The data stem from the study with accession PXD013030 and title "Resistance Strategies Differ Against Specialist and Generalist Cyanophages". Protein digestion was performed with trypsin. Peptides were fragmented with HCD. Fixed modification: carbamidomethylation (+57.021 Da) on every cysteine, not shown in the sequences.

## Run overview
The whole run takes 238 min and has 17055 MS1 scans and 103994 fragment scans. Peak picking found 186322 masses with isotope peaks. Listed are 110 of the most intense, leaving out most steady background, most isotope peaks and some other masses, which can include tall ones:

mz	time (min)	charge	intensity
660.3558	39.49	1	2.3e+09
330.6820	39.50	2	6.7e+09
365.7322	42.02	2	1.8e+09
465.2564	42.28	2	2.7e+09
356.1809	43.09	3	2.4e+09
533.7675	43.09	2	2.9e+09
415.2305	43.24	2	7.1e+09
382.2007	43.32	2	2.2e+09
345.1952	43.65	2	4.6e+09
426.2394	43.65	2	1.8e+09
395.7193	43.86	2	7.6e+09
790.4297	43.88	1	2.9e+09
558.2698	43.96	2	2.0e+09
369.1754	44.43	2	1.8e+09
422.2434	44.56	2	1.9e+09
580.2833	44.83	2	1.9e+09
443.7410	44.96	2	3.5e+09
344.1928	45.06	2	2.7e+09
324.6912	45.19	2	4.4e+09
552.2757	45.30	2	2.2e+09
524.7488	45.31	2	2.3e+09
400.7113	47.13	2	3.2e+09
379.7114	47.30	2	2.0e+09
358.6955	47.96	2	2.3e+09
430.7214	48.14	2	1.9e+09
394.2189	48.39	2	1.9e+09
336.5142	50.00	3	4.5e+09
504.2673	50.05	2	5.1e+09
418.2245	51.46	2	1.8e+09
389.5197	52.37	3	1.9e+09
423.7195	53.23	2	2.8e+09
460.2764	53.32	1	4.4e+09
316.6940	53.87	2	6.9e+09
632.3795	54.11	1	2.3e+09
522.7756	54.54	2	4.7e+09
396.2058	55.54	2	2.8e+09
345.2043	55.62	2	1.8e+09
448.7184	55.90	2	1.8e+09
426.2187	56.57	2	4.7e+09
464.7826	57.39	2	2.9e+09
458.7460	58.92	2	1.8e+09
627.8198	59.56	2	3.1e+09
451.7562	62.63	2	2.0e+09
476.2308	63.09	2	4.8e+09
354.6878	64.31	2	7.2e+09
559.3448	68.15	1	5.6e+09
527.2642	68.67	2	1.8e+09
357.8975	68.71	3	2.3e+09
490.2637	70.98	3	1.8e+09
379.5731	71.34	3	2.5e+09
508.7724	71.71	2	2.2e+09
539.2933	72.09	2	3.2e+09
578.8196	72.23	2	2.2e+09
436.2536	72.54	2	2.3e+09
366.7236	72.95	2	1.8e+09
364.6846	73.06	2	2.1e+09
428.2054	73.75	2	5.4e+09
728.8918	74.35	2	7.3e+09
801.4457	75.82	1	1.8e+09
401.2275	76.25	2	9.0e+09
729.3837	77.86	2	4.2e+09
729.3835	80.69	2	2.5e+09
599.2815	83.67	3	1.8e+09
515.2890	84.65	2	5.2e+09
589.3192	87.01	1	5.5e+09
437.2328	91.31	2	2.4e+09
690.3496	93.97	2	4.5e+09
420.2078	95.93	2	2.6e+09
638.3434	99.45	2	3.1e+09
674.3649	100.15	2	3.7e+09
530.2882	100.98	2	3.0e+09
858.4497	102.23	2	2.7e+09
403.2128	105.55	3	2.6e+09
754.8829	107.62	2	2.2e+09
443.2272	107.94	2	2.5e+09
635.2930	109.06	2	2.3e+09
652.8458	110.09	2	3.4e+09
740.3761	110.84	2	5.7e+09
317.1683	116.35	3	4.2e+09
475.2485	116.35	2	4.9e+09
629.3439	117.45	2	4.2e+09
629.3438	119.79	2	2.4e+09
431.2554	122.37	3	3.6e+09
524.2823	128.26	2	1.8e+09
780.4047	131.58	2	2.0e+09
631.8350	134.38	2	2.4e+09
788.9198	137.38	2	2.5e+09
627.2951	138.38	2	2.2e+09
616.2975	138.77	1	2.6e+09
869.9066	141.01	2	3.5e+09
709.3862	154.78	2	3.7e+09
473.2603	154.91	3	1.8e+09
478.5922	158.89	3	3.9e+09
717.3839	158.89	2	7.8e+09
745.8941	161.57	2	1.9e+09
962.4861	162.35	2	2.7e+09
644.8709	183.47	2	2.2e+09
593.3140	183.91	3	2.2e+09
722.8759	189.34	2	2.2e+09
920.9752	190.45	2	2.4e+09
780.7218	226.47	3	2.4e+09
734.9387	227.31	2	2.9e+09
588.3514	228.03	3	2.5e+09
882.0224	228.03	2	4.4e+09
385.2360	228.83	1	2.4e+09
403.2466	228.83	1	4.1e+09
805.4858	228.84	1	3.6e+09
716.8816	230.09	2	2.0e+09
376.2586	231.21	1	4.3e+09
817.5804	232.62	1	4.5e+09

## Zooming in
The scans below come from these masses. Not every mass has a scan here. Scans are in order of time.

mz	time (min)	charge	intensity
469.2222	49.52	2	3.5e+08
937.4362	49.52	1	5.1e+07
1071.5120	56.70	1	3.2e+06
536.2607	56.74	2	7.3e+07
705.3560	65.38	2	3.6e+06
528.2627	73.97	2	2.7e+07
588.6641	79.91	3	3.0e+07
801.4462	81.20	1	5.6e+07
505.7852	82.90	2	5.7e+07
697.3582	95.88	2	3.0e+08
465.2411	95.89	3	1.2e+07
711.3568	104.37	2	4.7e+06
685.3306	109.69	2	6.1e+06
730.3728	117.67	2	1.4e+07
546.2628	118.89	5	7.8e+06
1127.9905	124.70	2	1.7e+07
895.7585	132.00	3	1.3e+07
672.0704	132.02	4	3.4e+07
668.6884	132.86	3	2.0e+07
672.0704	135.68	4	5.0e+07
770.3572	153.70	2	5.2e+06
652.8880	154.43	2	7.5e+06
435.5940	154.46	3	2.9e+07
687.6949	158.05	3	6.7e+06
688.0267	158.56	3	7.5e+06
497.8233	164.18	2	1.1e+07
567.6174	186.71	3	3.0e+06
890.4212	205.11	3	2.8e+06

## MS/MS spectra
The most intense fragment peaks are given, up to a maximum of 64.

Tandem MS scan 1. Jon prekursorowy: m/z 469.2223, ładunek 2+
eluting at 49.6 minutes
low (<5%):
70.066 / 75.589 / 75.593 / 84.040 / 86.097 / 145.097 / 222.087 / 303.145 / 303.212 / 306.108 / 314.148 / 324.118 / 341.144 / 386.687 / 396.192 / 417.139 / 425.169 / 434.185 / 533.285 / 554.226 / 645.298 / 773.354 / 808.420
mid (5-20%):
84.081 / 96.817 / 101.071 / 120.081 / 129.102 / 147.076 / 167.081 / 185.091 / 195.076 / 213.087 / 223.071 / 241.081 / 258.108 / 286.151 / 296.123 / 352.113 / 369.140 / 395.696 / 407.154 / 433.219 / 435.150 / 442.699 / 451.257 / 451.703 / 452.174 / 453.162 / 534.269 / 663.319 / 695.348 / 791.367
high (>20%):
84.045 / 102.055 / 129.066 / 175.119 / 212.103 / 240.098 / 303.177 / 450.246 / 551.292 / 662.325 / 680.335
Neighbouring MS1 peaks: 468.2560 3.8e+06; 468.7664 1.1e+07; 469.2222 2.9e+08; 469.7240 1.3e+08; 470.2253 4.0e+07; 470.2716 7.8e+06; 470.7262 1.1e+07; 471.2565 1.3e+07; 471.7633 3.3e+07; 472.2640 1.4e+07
Best match: EQETFQR (0.99)
Peak assignments: 240.098 [b2-H2O], 680.335 [y5], 450.246 [y3], 551.292 [y4], 303.177 [y2], 84.045 [immonium E-H2O], 175.119 [y1], 102.055 [a1], 662.325 [y5-H2O], 286.151 [y2-NH3], 120.081 [immonium F], 241.081 [b2-NH3], 433.219 [y3-NH3], 369.140 [b3-H2O], 258.108 [b2], 395.696 [y6-H2O(2+)], 791.367 [y6-NH3], 534.269 [y4-NH3], 101.071 [immonium Q], 533.285 [y4-H2O]

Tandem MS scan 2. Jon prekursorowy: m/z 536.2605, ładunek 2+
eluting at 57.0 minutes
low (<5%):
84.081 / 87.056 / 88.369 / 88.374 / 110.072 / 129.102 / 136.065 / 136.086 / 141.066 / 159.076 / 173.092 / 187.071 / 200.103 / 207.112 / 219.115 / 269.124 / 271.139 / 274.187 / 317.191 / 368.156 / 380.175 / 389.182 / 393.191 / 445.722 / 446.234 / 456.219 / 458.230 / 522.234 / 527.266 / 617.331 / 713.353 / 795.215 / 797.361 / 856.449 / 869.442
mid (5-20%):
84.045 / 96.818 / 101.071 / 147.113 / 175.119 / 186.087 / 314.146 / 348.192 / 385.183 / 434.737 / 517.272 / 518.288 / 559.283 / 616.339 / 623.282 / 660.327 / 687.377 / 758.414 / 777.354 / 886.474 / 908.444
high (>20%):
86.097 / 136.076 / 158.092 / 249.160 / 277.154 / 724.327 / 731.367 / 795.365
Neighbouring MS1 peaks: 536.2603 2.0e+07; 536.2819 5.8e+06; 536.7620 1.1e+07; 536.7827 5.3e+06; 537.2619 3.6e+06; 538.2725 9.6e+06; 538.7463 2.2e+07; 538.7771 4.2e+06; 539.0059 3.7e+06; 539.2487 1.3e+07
Best match: YLATTEAM(+15.99)R (0.99)
Peak assignments: 249.160 [a2], 136.076 [immonium Y], 795.365 [y7], 277.154 [b2], 731.367 [y7-CH4SO], 158.092 [y1-NH3], 86.097 [immonium L/I], 724.327 [y6], 623.282 [y5], 660.327 [y6-CH4SO], 175.119 [y1], 908.444 [y8], 84.045 [immonium E-H2O], 348.192 [b3], 559.283 [y5-CH4SO], 777.354 [y7-H2O], 393.191 [y3], 522.234 [y4], 173.092 [AT internal], 445.722 [y8-H2O(2+)], 389.182 [y7-H2O(2+)]

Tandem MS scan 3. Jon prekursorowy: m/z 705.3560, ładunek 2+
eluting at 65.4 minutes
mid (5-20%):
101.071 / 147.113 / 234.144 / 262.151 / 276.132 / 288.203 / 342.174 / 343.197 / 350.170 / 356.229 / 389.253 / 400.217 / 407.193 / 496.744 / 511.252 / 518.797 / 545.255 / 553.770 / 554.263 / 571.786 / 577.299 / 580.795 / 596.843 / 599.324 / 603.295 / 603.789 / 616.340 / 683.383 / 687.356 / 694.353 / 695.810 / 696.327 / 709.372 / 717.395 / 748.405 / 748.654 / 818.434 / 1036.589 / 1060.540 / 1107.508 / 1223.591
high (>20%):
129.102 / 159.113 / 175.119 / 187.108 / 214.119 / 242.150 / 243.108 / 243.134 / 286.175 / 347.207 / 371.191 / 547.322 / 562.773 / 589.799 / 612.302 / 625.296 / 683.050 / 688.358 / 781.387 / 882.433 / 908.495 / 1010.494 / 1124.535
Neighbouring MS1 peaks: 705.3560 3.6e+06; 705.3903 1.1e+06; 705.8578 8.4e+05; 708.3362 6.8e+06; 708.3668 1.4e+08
Best match: SVVNQTSM(+15.99)SATIR (0.99)
Peak assignments: 187.108 [b2], 882.433 [y8], 159.113 [a2], 781.387 [y7], 1124.535 [y10], 175.119 [y1], 1010.494 [y9], 286.175 [b3], 562.773 [y10(2+)], 214.119 [VN internal], 243.108 [NQ internal], 612.302 [y11(2+)], 547.322 [y5], 1223.591 [y11], 389.253 [y3], 288.203 [y2], 603.789 [y11-NH3(2+)], 818.434 [y8-CH4SO], 694.353 [y6], 1060.540 [y10-CH4SO], 400.217 [b4], 342.174 [VNQ internal], 603.295 [y11-H2O(2+)], 496.744 [y9-H2O(2+)], 554.263 [y10-NH3(2+)], 1107.508 [y10-NH3], 101.071 [immonium Q], 553.770 [y10-H2O(2+)], 511.252 [b5-NH3]

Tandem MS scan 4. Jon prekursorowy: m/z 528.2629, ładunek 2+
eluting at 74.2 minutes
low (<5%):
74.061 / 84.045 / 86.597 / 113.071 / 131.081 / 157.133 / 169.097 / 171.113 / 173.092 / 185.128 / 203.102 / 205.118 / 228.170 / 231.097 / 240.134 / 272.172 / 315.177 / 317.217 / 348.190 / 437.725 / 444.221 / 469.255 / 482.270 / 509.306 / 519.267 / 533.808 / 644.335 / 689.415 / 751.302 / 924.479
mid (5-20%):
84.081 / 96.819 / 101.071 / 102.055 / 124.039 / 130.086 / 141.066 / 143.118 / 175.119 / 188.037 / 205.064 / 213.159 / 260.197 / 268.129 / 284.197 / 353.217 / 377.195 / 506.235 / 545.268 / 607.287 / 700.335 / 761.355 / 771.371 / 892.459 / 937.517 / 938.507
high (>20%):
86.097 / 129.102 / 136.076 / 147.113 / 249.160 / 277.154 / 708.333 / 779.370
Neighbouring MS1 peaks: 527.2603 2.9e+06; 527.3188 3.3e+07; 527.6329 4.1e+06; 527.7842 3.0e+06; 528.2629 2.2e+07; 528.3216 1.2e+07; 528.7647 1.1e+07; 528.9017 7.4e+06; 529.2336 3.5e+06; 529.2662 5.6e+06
Relative to scan 2, the neutral mass is about 16.00 Da lighter. Recurring here: scan 2's b2, b3 and y1. Moved by the same mass: scan 2's y3 to 377.195, y4 to 506.235, y5 to 607.287, y6 to 708.333, y7 to 779.370.
Best match: YLATTEAMR (0.99)
Peak assignments: 249.160 [a2], 136.076 [immonium Y], 779.370 [y7], 86.097 [immonium L/I], 277.154 [b2], 708.333 [y6], 607.287 [y5], 175.119 [y1], 892.459 [y8], 761.355 [y7-H2O], 102.055 [immonium E], 377.195 [y3], 506.235 [y4], 348.190 [b3], 185.128 [LA internal], 84.045 [immonium E-H2O], 157.133 [LA-CO internal], 437.725 [y8-H2O(2+)], 173.092 [AT internal], 231.097 [TE internal], 74.061 [immonium T], 203.102 [TT internal]

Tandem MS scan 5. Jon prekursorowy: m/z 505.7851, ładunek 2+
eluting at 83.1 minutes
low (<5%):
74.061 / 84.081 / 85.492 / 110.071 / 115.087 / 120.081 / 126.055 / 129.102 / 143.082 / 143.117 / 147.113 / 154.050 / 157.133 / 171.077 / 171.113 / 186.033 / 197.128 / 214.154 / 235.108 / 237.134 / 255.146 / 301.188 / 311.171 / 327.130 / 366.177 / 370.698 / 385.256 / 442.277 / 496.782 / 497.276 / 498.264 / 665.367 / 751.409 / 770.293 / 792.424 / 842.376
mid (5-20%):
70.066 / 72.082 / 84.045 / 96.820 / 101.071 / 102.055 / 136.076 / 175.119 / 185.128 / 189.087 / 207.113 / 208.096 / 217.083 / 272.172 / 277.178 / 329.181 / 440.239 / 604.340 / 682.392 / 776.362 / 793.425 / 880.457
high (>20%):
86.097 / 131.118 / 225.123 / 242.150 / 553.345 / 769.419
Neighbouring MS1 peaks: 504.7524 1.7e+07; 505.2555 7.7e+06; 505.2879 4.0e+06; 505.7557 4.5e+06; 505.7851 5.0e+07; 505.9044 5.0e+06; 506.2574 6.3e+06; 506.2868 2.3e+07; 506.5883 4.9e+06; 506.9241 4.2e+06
Best match: LQSEPALPR (0.99)
Peak assignments: 86.097 [immonium L/I], 769.419 [y7], 553.345 [y5], 242.150 [b2], 225.123 [b2-NH3], 189.087 [SE-CO internal], 440.239 [y8-H2O(2+)], 272.172 [y2], 682.392 [y6], 277.178 [y5(2+)], 70.066 [immonium P], 217.083 [SE internal], 175.119 [y1], 880.457 [y8-NH3], 84.045 [immonium E-H2O], 329.181 [b3], 101.071 [immonium Q], 185.128 [AL internal], 102.055 [immonium E], 311.171 [b3-H2O], 255.146 [y2-NH3], 751.409 [y7-H2O], 214.154 [a2], 385.256 [y3], 301.188 [a3], 665.367 [y6-NH3], 157.133 [AL-CO internal], 496.782 [parent-H2O(2+)], 497.276 [parent-NH3(2+)]

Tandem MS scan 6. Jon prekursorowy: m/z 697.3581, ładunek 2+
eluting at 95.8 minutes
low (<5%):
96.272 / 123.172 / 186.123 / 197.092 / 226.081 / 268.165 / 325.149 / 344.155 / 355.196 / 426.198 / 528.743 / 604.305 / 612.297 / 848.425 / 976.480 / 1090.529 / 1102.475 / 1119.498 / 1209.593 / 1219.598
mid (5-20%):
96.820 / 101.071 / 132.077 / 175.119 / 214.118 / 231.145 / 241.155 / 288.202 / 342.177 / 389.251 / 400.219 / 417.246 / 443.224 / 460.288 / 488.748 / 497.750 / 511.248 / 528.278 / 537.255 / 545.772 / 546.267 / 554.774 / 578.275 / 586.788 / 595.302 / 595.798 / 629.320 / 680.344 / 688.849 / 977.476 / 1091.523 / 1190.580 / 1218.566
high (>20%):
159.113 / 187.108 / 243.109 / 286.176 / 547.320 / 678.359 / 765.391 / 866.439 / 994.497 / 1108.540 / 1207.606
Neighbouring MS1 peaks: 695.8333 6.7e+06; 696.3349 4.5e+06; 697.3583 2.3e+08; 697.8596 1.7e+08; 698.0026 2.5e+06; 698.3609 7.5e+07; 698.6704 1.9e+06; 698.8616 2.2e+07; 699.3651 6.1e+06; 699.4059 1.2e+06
Relative to scan 3, this peptide measures about 16.00 Da lighter. Recurring here: that scan's b2, b3, b4, y1, y2, y3 and y5. Shifted by that mass: that scan's y6 to 678.359, y7 to 765.391, y8 to 866.439, y9 to 994.497, y10 to 1108.540.
Best match: SVVNQTSMSATIR (0.99)
Peak assignments: 866.439 [y8], 187.108 [b2], 765.391 [y7], 1108.540 [y10], 159.113 [a2], 994.497 [y9], 547.320 [y5], 678.359 [y6], 286.176 [b3], 243.109 [NQ internal], 1207.606 [y11], 214.118 [VN internal], 1091.523 [y10-NH3], 460.288 [y4], 389.251 [y3], 175.119 [y1], 342.177 [VNQ internal], 488.748 [y9-H2O(2+)], 545.772 [y10-H2O(2+)], 400.219 [b4], 595.798 [y11-NH3(2+)], 528.278 [b5], 977.476 [y9-NH3], 511.248 [b5-NH3], 288.202 [y2], 595.302 [y11-H2O(2+)], 1190.580 [y11-NH3], 554.774 [y10(2+)], 497.750 [y9(2+)], 101.071 [immonium Q], 688.849 [parent-NH3(2+)], 629.320 [b6], 443.224 [VNQT internal], 848.425 [y8-H2O], 976.480 [y9-H2O], 344.155 [NQT internal], 186.123 [VN-CO internal], 612.297 [b6-NH3], 1090.529 [y10-H2O], 604.305 [y11(2+)], 268.165 [b3-H2O], 1219.598 [b12]

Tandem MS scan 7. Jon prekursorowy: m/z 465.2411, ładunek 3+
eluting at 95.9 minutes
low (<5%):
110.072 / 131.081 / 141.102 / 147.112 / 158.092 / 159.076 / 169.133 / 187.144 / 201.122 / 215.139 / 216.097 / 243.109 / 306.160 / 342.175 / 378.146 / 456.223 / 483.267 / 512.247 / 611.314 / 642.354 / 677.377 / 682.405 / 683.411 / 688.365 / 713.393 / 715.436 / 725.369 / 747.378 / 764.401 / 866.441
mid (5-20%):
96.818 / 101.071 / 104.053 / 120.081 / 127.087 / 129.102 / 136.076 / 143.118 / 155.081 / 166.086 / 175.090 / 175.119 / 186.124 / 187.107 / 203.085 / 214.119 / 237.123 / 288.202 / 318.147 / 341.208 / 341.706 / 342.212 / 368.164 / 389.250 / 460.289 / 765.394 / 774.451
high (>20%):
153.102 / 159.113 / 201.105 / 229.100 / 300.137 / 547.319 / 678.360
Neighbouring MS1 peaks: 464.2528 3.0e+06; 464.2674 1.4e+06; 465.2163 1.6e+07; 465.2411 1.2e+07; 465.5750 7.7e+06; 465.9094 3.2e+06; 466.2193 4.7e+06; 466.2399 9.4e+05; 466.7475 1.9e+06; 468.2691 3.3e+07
Same neutral mass as scan 6, in a different charge state and at about the same time. The peaks in common include that scan's y1, y2, y3, y4, y5, y6, y7 and y8.
Best match: SVVNQTSMSATIR (0.99)
Peak assignments: 159.113 [a2], 547.319 [y5], 678.360 [y6], 187.107 [b2], 765.394 [y7], 104.053 [immonium M], 175.119 [y1], 460.289 [y4], 389.250 [y3], 186.124 [y3-H2O(2+)], 101.071 [immonium Q], 288.202 [y2], 866.441 [y8], 342.175 [VNQ internal], 747.378 [y7-H2O], 611.314 [b6-H2O], 158.092 [y1-NH3]

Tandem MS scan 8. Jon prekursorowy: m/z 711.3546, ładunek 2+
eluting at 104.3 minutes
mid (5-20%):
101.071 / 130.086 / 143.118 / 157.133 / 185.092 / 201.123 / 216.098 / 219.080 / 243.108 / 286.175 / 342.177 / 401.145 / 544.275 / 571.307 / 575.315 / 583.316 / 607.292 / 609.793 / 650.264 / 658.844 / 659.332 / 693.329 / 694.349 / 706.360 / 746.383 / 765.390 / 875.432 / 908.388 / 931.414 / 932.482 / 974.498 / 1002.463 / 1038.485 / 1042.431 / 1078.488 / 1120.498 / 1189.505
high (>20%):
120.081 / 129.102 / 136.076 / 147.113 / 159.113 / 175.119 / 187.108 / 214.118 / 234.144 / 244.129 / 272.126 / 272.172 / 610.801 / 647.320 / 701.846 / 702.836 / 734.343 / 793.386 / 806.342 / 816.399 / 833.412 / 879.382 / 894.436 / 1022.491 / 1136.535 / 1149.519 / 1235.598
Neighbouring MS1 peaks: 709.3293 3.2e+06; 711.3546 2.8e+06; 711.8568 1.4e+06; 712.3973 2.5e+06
Relative to scan 6, the neutral mass is about 27.99 Da heavier. Recurring here: scan 6's b2, b3 and y1. Moved by the same mass: that scan's y5 to 575.315, y6 to 706.360, y7 to 793.386, y8 to 894.436, y9 to 1022.491.
Best match: SVVNQTSMS(+27.99)ATIR (0.55); or SVVNQTSMSAT(+27.99)IR (0.35)
Peak assignments, taking the likeliest candidate: 187.108 [b2], 894.436 [y8], 159.113 [a2], 1136.535 [y10], 175.119 [y1], 793.386 [y7], 702.836 [parent-NH3(2+)], 1022.491 [y9], 1235.598 [y11], 101.071 [immonium Q], 706.360 [y6], 575.315 [y5], 286.175 [b3], 659.332 [y12-NH3(2+)], 342.177 [VNQ internal], 609.793 [y11-NH3(2+)]

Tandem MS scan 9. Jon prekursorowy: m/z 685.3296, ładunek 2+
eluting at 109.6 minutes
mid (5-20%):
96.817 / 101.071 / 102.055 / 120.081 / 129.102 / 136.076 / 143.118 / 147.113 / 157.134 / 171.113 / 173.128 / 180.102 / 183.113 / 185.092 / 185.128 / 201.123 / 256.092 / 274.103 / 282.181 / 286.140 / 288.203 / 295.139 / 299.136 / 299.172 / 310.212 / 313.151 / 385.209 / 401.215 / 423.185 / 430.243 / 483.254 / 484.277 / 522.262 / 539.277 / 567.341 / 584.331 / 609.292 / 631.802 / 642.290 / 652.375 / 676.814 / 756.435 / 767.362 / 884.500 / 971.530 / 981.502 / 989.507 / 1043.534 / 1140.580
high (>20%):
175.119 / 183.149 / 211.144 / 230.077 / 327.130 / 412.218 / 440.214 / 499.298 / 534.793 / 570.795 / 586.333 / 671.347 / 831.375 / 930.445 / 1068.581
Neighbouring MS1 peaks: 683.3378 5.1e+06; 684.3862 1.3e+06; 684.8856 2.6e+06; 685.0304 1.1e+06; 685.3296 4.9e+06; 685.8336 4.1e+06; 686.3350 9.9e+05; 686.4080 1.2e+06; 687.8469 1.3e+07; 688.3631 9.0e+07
Best match: DNPLVCGDPNIR (0.99)
Peak assignments: 831.375 [y7], 499.298 [y4], 930.445 [y8], 570.795 [y10(2+)], 440.214 [b4], 327.130 [b3], 230.077 [b2], 211.144 [PL internal], 183.149 [PL-CO internal], 671.347 [y6], 412.218 [a4], 175.119 [y1], 310.212 [PLV internal], 423.185 [b4-NH3], 1043.534 [y9], 288.203 [y2], 642.290 [PLVCGD internal], 539.277 [b5], 299.136 [a3], 1140.580 [y10], 676.814 [parent-NH3(2+)]

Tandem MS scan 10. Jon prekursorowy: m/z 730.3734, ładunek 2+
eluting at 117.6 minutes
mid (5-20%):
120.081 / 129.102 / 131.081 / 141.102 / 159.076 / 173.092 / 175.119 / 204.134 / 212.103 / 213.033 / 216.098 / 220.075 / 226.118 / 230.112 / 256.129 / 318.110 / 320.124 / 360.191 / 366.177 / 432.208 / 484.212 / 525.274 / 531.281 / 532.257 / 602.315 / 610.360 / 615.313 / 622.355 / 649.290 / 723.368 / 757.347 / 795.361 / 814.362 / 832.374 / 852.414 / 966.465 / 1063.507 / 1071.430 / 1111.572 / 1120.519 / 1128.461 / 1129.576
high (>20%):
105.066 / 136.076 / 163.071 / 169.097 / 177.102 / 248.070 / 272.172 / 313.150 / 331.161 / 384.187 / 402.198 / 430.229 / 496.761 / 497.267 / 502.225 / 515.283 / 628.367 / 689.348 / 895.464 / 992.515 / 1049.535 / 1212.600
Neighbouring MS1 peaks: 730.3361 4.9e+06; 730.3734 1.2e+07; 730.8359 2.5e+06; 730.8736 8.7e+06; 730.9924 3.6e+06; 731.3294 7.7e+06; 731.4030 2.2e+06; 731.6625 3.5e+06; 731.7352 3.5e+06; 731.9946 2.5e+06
Best match: SAATALIGQTNTPASG (0.99)
Peak assignments: 331.161 [b4], 497.267 [b6-H2O], 515.283 [b6], 384.187 [b5-H2O], 313.150 [b4-H2O], 402.198 [b5], 628.367 [b7], 163.071 [y2], 256.129 [PAS internal], 159.076 [b2], 610.360 [b7-H2O], 212.103 [b3-H2O], 832.374 [y9], 432.208 [y5], 814.362 [y9-H2O], 757.347 [y8-H2O], 230.112 [b3], 216.098 [y3-H2O], 1111.572 [b12-H2O], 1129.576 [b12], 131.081 [a2]

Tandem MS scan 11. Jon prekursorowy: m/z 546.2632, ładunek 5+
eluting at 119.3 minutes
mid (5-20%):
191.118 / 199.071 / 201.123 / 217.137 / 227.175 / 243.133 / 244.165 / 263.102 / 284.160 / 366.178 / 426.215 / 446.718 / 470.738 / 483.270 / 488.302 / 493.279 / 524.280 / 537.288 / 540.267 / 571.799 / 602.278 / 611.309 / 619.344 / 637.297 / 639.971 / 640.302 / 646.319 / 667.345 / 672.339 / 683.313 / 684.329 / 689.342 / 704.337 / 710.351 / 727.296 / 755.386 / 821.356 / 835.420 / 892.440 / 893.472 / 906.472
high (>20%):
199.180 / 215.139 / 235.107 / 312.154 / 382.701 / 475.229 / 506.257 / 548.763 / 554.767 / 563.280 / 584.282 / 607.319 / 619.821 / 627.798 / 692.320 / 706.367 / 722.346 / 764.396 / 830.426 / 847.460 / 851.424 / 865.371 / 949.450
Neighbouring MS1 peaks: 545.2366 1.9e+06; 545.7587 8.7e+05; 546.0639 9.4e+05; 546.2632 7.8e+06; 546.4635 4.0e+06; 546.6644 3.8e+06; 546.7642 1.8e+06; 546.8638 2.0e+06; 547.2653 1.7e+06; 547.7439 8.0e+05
Best match: (+42.01)-M(+15.99)DLSKPSTQANLESAFGGESMANRK (0.90)
Peak assignments: 627.798 [y12(2+)], 548.763 [y10(2+)], 475.229 [y9(2+)], 949.450 [y9], 706.367 [y6], 584.282 [y11(2+)], 692.320 [y13(2+)], 683.313 [y13-H2O(2+)], 446.718 [y8(2+)], 366.178 [y10(3+)], 689.342 [y6-NH3]

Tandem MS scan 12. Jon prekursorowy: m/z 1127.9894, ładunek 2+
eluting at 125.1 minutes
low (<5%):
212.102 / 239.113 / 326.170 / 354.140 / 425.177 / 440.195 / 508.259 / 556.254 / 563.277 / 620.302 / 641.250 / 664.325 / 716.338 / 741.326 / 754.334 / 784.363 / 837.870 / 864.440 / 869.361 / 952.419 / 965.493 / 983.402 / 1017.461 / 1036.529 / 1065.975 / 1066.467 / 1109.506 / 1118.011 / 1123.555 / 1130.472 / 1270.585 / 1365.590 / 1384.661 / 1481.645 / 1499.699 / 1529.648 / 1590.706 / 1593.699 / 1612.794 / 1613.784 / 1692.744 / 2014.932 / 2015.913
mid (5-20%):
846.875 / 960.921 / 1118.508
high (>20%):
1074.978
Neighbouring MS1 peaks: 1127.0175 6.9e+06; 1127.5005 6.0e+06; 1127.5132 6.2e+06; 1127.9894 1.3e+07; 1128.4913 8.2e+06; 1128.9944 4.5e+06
Best match: HTDATDIDNFSATSDTNNSTK (0.40)
Peak assignments: 664.325 [y6], 239.113 [b2], 641.250 [b6], 869.361 [b8], 754.334 [b7], 354.140 [b3], 1130.472 [b10], 563.277 [y5], 425.177 [b4], 983.402 [b9]

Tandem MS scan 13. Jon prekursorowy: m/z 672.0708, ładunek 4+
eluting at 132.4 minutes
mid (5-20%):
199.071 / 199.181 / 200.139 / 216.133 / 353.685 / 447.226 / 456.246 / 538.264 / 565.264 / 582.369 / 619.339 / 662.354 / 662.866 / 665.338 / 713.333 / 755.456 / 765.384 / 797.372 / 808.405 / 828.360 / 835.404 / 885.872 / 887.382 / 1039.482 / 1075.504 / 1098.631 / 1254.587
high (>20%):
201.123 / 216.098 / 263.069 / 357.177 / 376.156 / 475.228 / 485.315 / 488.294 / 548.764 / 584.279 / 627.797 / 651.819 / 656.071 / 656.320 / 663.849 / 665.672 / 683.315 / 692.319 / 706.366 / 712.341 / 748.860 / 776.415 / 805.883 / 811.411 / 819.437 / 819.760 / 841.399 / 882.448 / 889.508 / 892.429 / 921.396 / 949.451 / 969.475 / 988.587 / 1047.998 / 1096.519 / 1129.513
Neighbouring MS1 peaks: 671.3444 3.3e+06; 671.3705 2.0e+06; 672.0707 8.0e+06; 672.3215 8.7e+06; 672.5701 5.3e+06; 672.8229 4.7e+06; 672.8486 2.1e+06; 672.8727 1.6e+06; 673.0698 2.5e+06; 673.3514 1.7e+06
Compared with scan 11, the neutral mass is about 42.03 Da lighter. Recurring here: scan 11's y6, y9, y9(2+), y10(2+), y11(2+), y12(2+) and y13(2+).
Best match: M(+15.99)DLSKPSTQANLESAFGGESMANRK (0.99)
Peak assignments: 692.319 [y13(2+)], 627.797 [y12(2+)], 949.451 [y9], 841.399 [y16(2+)], 548.764 [y10(2+)], 263.069 [b2], 1047.998 [y20(2+)], 376.156 [b3], 706.366 [y6], 805.883 [y15(2+)], 1096.519 [y10], 357.177 [NLE internal], 748.860 [y14(2+)], 475.228 [y9(2+)], 651.819 [b12(2+)], 892.429 [y8], 584.279 [y11(2+)], 201.123 [LS internal], 488.294 [y4], 656.071 [parent-CH4SO(4+)], 683.315 [y13-H2O(2+)], 656.320 [parent-CH4SO(4+) iso1], 808.405 [y23(3+)], 199.071 [b2-CH4SO], 1039.482 [y20-NH3(2+)], 1254.587 [y12], 619.339 [y5], 353.685 [y6(2+)], 216.133 [SK internal], 797.372 [y15-NH3(2+)], 835.404 [y7], 1075.504 [b10]

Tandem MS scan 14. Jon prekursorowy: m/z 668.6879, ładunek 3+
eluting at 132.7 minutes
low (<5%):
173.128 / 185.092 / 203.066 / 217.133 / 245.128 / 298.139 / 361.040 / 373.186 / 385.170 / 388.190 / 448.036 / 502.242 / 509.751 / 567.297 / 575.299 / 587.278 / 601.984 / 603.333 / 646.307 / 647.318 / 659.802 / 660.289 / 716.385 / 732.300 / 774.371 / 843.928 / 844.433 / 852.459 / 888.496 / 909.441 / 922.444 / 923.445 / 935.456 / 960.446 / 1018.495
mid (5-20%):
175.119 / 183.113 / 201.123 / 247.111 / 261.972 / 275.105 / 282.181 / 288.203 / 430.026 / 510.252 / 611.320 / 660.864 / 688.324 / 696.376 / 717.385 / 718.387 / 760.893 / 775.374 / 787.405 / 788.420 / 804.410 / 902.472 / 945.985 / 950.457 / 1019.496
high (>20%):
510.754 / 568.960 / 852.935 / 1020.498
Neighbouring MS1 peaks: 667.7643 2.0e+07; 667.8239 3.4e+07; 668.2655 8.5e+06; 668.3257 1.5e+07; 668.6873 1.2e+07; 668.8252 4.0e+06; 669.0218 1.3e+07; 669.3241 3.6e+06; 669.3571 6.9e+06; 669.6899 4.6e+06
Best match: ISVPSQ(+0.98)AVGVRPSASFTSGR (0.99)
Peak assignments: 852.935 [y17(2+)], 568.960 [y17(3+)], 804.410 [y16(2+)], 945.985 [y19(2+)], 282.181 [b3-H2O], 611.320 [y12(2+)], 201.123 [b2], 696.376 [y14(2+)], 902.472 [y18(2+)], 760.893 [y15(2+)], 183.113 [b2-H2O], 175.119 [y1], 601.984 [y18(3+)], 173.128 [a2], 844.433 [y17-H2O(2+) iso1], 909.441 [y9], 385.170 [PSQ(+0.98)A internal], 185.092 [PS internal], 843.928 [y17-H2O(2+)]

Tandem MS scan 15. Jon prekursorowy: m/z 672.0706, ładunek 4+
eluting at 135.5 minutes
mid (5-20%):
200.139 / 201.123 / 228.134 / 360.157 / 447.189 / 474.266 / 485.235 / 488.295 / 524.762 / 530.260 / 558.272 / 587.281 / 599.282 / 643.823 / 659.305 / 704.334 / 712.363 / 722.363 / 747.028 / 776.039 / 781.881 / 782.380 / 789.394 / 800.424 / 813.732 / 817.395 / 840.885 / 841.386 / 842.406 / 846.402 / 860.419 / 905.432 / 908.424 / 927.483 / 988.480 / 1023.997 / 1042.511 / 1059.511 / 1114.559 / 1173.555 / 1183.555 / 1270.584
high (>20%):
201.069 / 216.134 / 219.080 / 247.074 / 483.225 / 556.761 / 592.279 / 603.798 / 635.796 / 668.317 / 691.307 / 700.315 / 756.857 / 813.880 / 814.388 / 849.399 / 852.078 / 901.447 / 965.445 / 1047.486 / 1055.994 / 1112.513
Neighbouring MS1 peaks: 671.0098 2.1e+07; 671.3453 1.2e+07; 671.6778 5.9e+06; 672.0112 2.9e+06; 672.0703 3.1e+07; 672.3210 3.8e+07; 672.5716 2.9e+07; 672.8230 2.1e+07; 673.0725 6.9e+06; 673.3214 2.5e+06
Best match: MDLSKPSTQANLESAFGGESM(+15.99)ANRK (0.99)
Peak assignments: 635.796 [y12(2+)], 700.315 [y13(2+)], 247.074 [b2], 1055.994 [y20(2+)], 965.445 [y9], 556.761 [y10(2+)], 814.388 [y15(2+) iso1], 216.134 [SK internal], 756.857 [y14(2+)], 813.880 [y15(2+)], 849.399 [y16(2+)], 852.078 [y24(3+)], 219.080 [a2], 592.279 [y11(2+)], 1112.513 [y10], 668.317 [y13-CH4SO(2+)], 483.225 [y9(2+)], 603.798 [y12-CH4SO(2+)], 901.447 [y9-CH4SO], 1047.486 [y20-NH3(2+)], 691.307 [y13-H2O(2+)], 722.363 [y6], 813.732 [y23(3+)], 1023.997 [y20-CH4SO(2+)], 360.157 [b3], 1270.584 [y12], 1173.555 [b11], 908.424 [y8], 1059.511 [b10], 201.123 [LS internal], 841.386 [y16-NH3(2+) iso1], 988.480 [b9], 587.281 [b11(2+)], 817.395 [y16-CH4SO(2+)], 776.039 [y22(3+)], 860.419 [b8], 200.139 [NL-CO internal], 228.134 [NL internal], 524.762 [y10-CH4SO(2+)], 447.189 [b4], 840.885 [y16-NH3(2+)], 704.334 [y20(3+)], 643.823 [b12(2+)], 530.260 [b10(2+)], 747.028 [y21(3+)], 782.380 [y15-CH4SO(2+) iso1], 842.406 [b8-H2O], 781.881 [y15-CH4SO(2+)], 599.282 [PSTQAN internal], 488.295 [y4], 485.235 [PSTQA internal], 1183.555 [y11]

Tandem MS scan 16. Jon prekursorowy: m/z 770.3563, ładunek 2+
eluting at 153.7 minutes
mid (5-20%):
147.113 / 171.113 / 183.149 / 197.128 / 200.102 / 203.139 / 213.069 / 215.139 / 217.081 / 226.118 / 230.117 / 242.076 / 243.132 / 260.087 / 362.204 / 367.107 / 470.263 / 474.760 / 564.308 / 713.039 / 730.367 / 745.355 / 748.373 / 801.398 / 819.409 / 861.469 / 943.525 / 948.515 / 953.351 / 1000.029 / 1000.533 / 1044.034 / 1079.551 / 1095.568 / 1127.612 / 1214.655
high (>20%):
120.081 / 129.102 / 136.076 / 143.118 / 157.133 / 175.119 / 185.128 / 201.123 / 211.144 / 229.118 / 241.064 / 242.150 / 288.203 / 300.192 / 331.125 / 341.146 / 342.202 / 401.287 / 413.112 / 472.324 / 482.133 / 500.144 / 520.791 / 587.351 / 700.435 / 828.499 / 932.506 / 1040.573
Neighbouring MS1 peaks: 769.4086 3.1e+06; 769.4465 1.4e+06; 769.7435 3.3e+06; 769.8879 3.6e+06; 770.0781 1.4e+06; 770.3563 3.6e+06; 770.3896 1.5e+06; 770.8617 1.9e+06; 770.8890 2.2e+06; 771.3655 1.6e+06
Best match: no reliable match

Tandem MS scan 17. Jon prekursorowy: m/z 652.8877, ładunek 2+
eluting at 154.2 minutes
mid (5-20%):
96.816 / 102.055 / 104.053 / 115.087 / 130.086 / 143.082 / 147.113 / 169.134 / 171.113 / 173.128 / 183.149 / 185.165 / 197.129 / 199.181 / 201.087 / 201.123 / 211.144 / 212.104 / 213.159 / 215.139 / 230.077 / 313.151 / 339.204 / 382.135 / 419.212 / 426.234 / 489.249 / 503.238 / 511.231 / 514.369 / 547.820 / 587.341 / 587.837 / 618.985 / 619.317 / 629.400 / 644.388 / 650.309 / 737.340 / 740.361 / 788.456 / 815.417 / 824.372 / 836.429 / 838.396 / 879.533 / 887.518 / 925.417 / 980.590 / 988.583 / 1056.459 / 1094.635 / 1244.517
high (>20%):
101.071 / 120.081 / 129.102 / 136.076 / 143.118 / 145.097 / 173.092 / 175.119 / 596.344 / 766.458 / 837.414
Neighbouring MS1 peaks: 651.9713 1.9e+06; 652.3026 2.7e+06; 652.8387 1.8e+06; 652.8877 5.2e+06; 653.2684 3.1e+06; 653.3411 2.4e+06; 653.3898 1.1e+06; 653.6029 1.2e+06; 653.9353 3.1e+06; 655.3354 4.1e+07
Best match: IPNTLHDLILR (0.99)
Peak assignments: 596.344 [y10(2+)], 175.119 [y1], 766.458 [y6], 1094.635 [y9], 183.149 [a2], 547.820 [y9(2+)], 629.400 [y5], 879.533 [y7], 426.234 [b4], 514.369 [y4], 211.144 [b2], 587.837 [y10-NH3(2+)], 980.590 [y8], 587.341 [y10-H2O(2+)], 313.151 [PNT internal]

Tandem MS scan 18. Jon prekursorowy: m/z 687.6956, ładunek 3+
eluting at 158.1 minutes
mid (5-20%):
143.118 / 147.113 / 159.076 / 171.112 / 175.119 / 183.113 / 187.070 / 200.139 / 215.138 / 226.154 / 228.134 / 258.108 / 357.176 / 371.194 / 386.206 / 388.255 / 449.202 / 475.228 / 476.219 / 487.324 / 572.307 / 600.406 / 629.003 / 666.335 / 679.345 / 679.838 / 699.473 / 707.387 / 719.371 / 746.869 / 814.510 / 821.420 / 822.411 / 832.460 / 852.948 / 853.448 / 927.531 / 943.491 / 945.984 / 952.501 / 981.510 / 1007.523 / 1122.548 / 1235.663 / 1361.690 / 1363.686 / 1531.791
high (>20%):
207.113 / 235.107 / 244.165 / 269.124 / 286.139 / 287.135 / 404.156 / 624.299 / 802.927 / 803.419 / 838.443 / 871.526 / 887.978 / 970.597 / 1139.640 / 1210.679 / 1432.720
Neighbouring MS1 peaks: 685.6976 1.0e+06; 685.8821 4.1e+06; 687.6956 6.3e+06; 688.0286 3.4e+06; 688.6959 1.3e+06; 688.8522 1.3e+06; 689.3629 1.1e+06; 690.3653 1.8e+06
Best match: VADAVIEQLN(+0.98)GKDFGGSALR (0.90)
Peak assignments: 803.419 [y15(2+)], 286.139 [b3], 357.176 [b4], 1122.548 [y11], 143.118 [a2], 945.984 [y18(2+)], 171.112 [b2], 746.869 [y14(2+)], 175.119 [y1], 853.448 [y16(2+) iso1], 1007.523 [y10], 981.510 [y19(2+)], 852.948 [y16(2+)], 822.411 [y8], 707.387 [y7], 1363.686 [y13]

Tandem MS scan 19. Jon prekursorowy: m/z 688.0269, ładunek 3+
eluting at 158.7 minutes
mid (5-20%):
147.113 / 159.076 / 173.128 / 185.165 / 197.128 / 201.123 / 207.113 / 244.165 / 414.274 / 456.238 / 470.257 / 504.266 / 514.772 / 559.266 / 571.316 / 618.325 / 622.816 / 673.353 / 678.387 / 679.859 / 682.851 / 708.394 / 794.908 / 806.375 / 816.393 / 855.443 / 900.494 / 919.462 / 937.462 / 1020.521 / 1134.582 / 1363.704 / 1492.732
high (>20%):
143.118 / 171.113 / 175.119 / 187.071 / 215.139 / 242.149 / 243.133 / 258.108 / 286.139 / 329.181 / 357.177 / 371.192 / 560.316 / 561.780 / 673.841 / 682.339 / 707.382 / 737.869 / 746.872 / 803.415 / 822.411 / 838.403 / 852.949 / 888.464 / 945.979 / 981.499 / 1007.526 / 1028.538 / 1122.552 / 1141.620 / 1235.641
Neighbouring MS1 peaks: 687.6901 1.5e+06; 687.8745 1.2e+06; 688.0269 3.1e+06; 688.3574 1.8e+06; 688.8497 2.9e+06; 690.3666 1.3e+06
Best match: VADAVIEQLN(+0.98)GKDFGGSALR isolated at M+1 (0.90)
Peak assignments: 803.415 [y15(2+)], 286.139 [b3], 1122.552 [y11], 357.177 [b4], 143.118 [a2], 945.979 [y18(2+)], 1007.526 [y10], 171.113 [b2], 746.872 [y14(2+)], 852.949 [y16(2+)], 707.382 [y7], 258.108 [EQ internal], 175.119 [y1], 1235.641 [y12], 371.192 [IEQ internal], 673.841 [y13-NH3(2+)], 822.411 [y8], 561.780 [y11(2+)], 329.181 [a4], 981.499 [y19(2+)], 187.071 [AD internal], 560.316 [y6], 215.139 [IE-CO internal], 242.149 [QL internal], 243.133 [IE internal], 888.464 [y17(2+)], 737.869 [y14-H2O(2+)], 618.325 [y12(2+)], 159.076 [SA internal], 794.908 [y15-NH3(2+)], 504.266 [y10(2+)], 1492.732 [y14], 937.462 [y18-NH3(2+)], 1363.704 [y13], 470.257 [VIEQ internal]

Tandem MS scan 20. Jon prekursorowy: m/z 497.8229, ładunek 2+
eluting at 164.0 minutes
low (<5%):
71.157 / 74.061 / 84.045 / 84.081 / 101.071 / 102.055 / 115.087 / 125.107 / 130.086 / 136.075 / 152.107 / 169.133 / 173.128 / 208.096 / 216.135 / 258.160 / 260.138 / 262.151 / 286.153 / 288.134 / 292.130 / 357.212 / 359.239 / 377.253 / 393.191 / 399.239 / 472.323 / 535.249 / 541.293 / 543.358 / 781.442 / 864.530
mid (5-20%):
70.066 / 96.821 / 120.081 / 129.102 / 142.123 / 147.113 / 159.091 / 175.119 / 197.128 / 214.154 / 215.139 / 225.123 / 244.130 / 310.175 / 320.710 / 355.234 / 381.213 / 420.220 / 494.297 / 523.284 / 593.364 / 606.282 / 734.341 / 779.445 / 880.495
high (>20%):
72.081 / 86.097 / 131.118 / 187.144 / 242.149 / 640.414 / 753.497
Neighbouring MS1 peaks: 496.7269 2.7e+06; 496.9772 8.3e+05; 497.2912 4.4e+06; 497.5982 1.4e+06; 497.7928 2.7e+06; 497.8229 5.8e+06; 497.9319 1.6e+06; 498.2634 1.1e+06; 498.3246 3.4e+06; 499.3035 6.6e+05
Best match: LQLPAIAIR (0.99)
Peak assignments: 86.097 [immonium L/I], 242.149 [b2], 640.414 [y6], 753.497 [y7], 225.123 [b2-NH3], 320.710 [y6(2+)], 355.234 [b3], 175.119 [y1], 70.066 [immonium P], 214.154 [a2], 377.253 [y7(2+)], 543.358 [y5], 101.071 [immonium Q], 472.323 [y4], 359.239 [y3], 864.530 [y8-NH3], 84.045 [immonium Q-NH3]

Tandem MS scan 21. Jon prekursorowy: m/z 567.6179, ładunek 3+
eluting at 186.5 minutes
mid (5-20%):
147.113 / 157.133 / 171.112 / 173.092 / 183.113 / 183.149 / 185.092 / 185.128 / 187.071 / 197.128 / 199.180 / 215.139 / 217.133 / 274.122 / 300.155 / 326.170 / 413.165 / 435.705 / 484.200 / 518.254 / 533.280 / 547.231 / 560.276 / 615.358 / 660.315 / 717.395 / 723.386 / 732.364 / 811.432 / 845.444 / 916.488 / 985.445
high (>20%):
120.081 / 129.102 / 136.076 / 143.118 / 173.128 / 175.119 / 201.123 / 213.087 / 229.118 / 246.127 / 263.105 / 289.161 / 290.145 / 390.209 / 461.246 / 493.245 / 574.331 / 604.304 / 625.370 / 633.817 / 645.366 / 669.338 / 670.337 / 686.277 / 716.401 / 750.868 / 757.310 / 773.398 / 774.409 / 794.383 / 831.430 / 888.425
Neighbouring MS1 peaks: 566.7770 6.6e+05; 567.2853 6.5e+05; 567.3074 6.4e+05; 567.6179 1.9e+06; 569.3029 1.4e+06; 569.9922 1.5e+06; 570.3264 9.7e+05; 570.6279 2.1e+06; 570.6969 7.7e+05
Best match: CLPDAEAIDAALATGGR (0.90)
Peak assignments: 461.246 [y5], 574.331 [y6], 175.119 [y1], 831.430 [y9], 390.209 [y4], 246.127 [a2], 757.310 [b7], 645.366 [y7], 716.401 [y8], 289.161 [y3], 686.277 [b6], 326.170 [LPD internal], 300.155 [AID internal], 274.122 [b2], 484.200 [PDAEA internal], 413.165 [PDAE internal]

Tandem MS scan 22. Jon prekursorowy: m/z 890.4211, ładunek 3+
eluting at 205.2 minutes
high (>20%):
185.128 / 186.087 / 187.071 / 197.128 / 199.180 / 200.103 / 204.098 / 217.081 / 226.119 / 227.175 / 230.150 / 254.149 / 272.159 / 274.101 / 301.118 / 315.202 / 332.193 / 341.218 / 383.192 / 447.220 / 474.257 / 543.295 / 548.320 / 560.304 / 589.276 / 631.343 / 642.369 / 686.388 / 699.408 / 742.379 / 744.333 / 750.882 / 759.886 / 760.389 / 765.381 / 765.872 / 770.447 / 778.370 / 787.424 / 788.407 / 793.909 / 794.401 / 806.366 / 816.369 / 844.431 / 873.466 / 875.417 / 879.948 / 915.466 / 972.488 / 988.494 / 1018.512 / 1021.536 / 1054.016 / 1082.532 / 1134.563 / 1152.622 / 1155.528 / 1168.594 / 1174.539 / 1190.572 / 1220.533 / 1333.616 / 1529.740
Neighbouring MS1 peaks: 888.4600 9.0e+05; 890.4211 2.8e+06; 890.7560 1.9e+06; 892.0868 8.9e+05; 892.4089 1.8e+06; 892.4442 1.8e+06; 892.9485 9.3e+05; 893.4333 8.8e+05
Best match: AQFGIEMDFTPVIGCQDVVDYHK (0.90)
Peak assignments: 760.389 [y6], 1220.533 [y10], 200.103 [b2], 1529.740 [y13], 765.381 [y13(2+)], 875.417 [y7], 1333.616 [y11], 742.379 [y6-H2O]

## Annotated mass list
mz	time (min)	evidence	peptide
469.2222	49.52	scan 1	EQETFQR
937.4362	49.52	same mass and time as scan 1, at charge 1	EQETFQR
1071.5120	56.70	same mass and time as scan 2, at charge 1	YLATTEAM(+15.99)R
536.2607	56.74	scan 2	YLATTEAM(+15.99)R
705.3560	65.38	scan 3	SVVNQTSM(+15.99)SATIR
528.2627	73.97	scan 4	YLATTEAMR
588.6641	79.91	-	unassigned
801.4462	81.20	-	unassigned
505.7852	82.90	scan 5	LQSEPALPR
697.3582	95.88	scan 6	SVVNQTSMSATIR
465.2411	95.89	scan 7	SVVNQTSMSATIR
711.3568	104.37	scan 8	SVVNQTSMS(+27.99)ATIR (site uncertain)
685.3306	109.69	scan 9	DNPLVCGDPNIR
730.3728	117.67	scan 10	SAATALIGQTNTPASG
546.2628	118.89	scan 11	(+42.01)-M(+15.99)DLSKPSTQANLESAFGGESMANRK
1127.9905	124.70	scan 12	HTDATDIDNFSATSDTNNSTK (only a guess)
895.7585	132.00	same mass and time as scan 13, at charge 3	M(+15.99)DLSKPSTQANLESAFGGESMANRK
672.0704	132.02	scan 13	M(+15.99)DLSKPSTQANLESAFGGESMANRK
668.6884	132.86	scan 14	ISVPSQ(+0.98)AVGVRPSASFTSGR
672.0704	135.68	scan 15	MDLSKPSTQANLESAFGGESM(+15.99)ANRK
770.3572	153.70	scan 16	unassigned
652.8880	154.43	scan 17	IPNTLHDLILR
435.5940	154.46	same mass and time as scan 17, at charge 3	IPNTLHDLILR
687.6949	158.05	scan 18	VADAVIEQLN(+0.98)GKDFGGSALR
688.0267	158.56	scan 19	VADAVIEQLN(+0.98)GKDFGGSALR isolated at M+1
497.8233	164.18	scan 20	LQLPAIAIR
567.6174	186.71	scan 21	CLPDAEAIDAALATGGR
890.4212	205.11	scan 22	AQFGIEMDFTPVIGCQDVVDYHK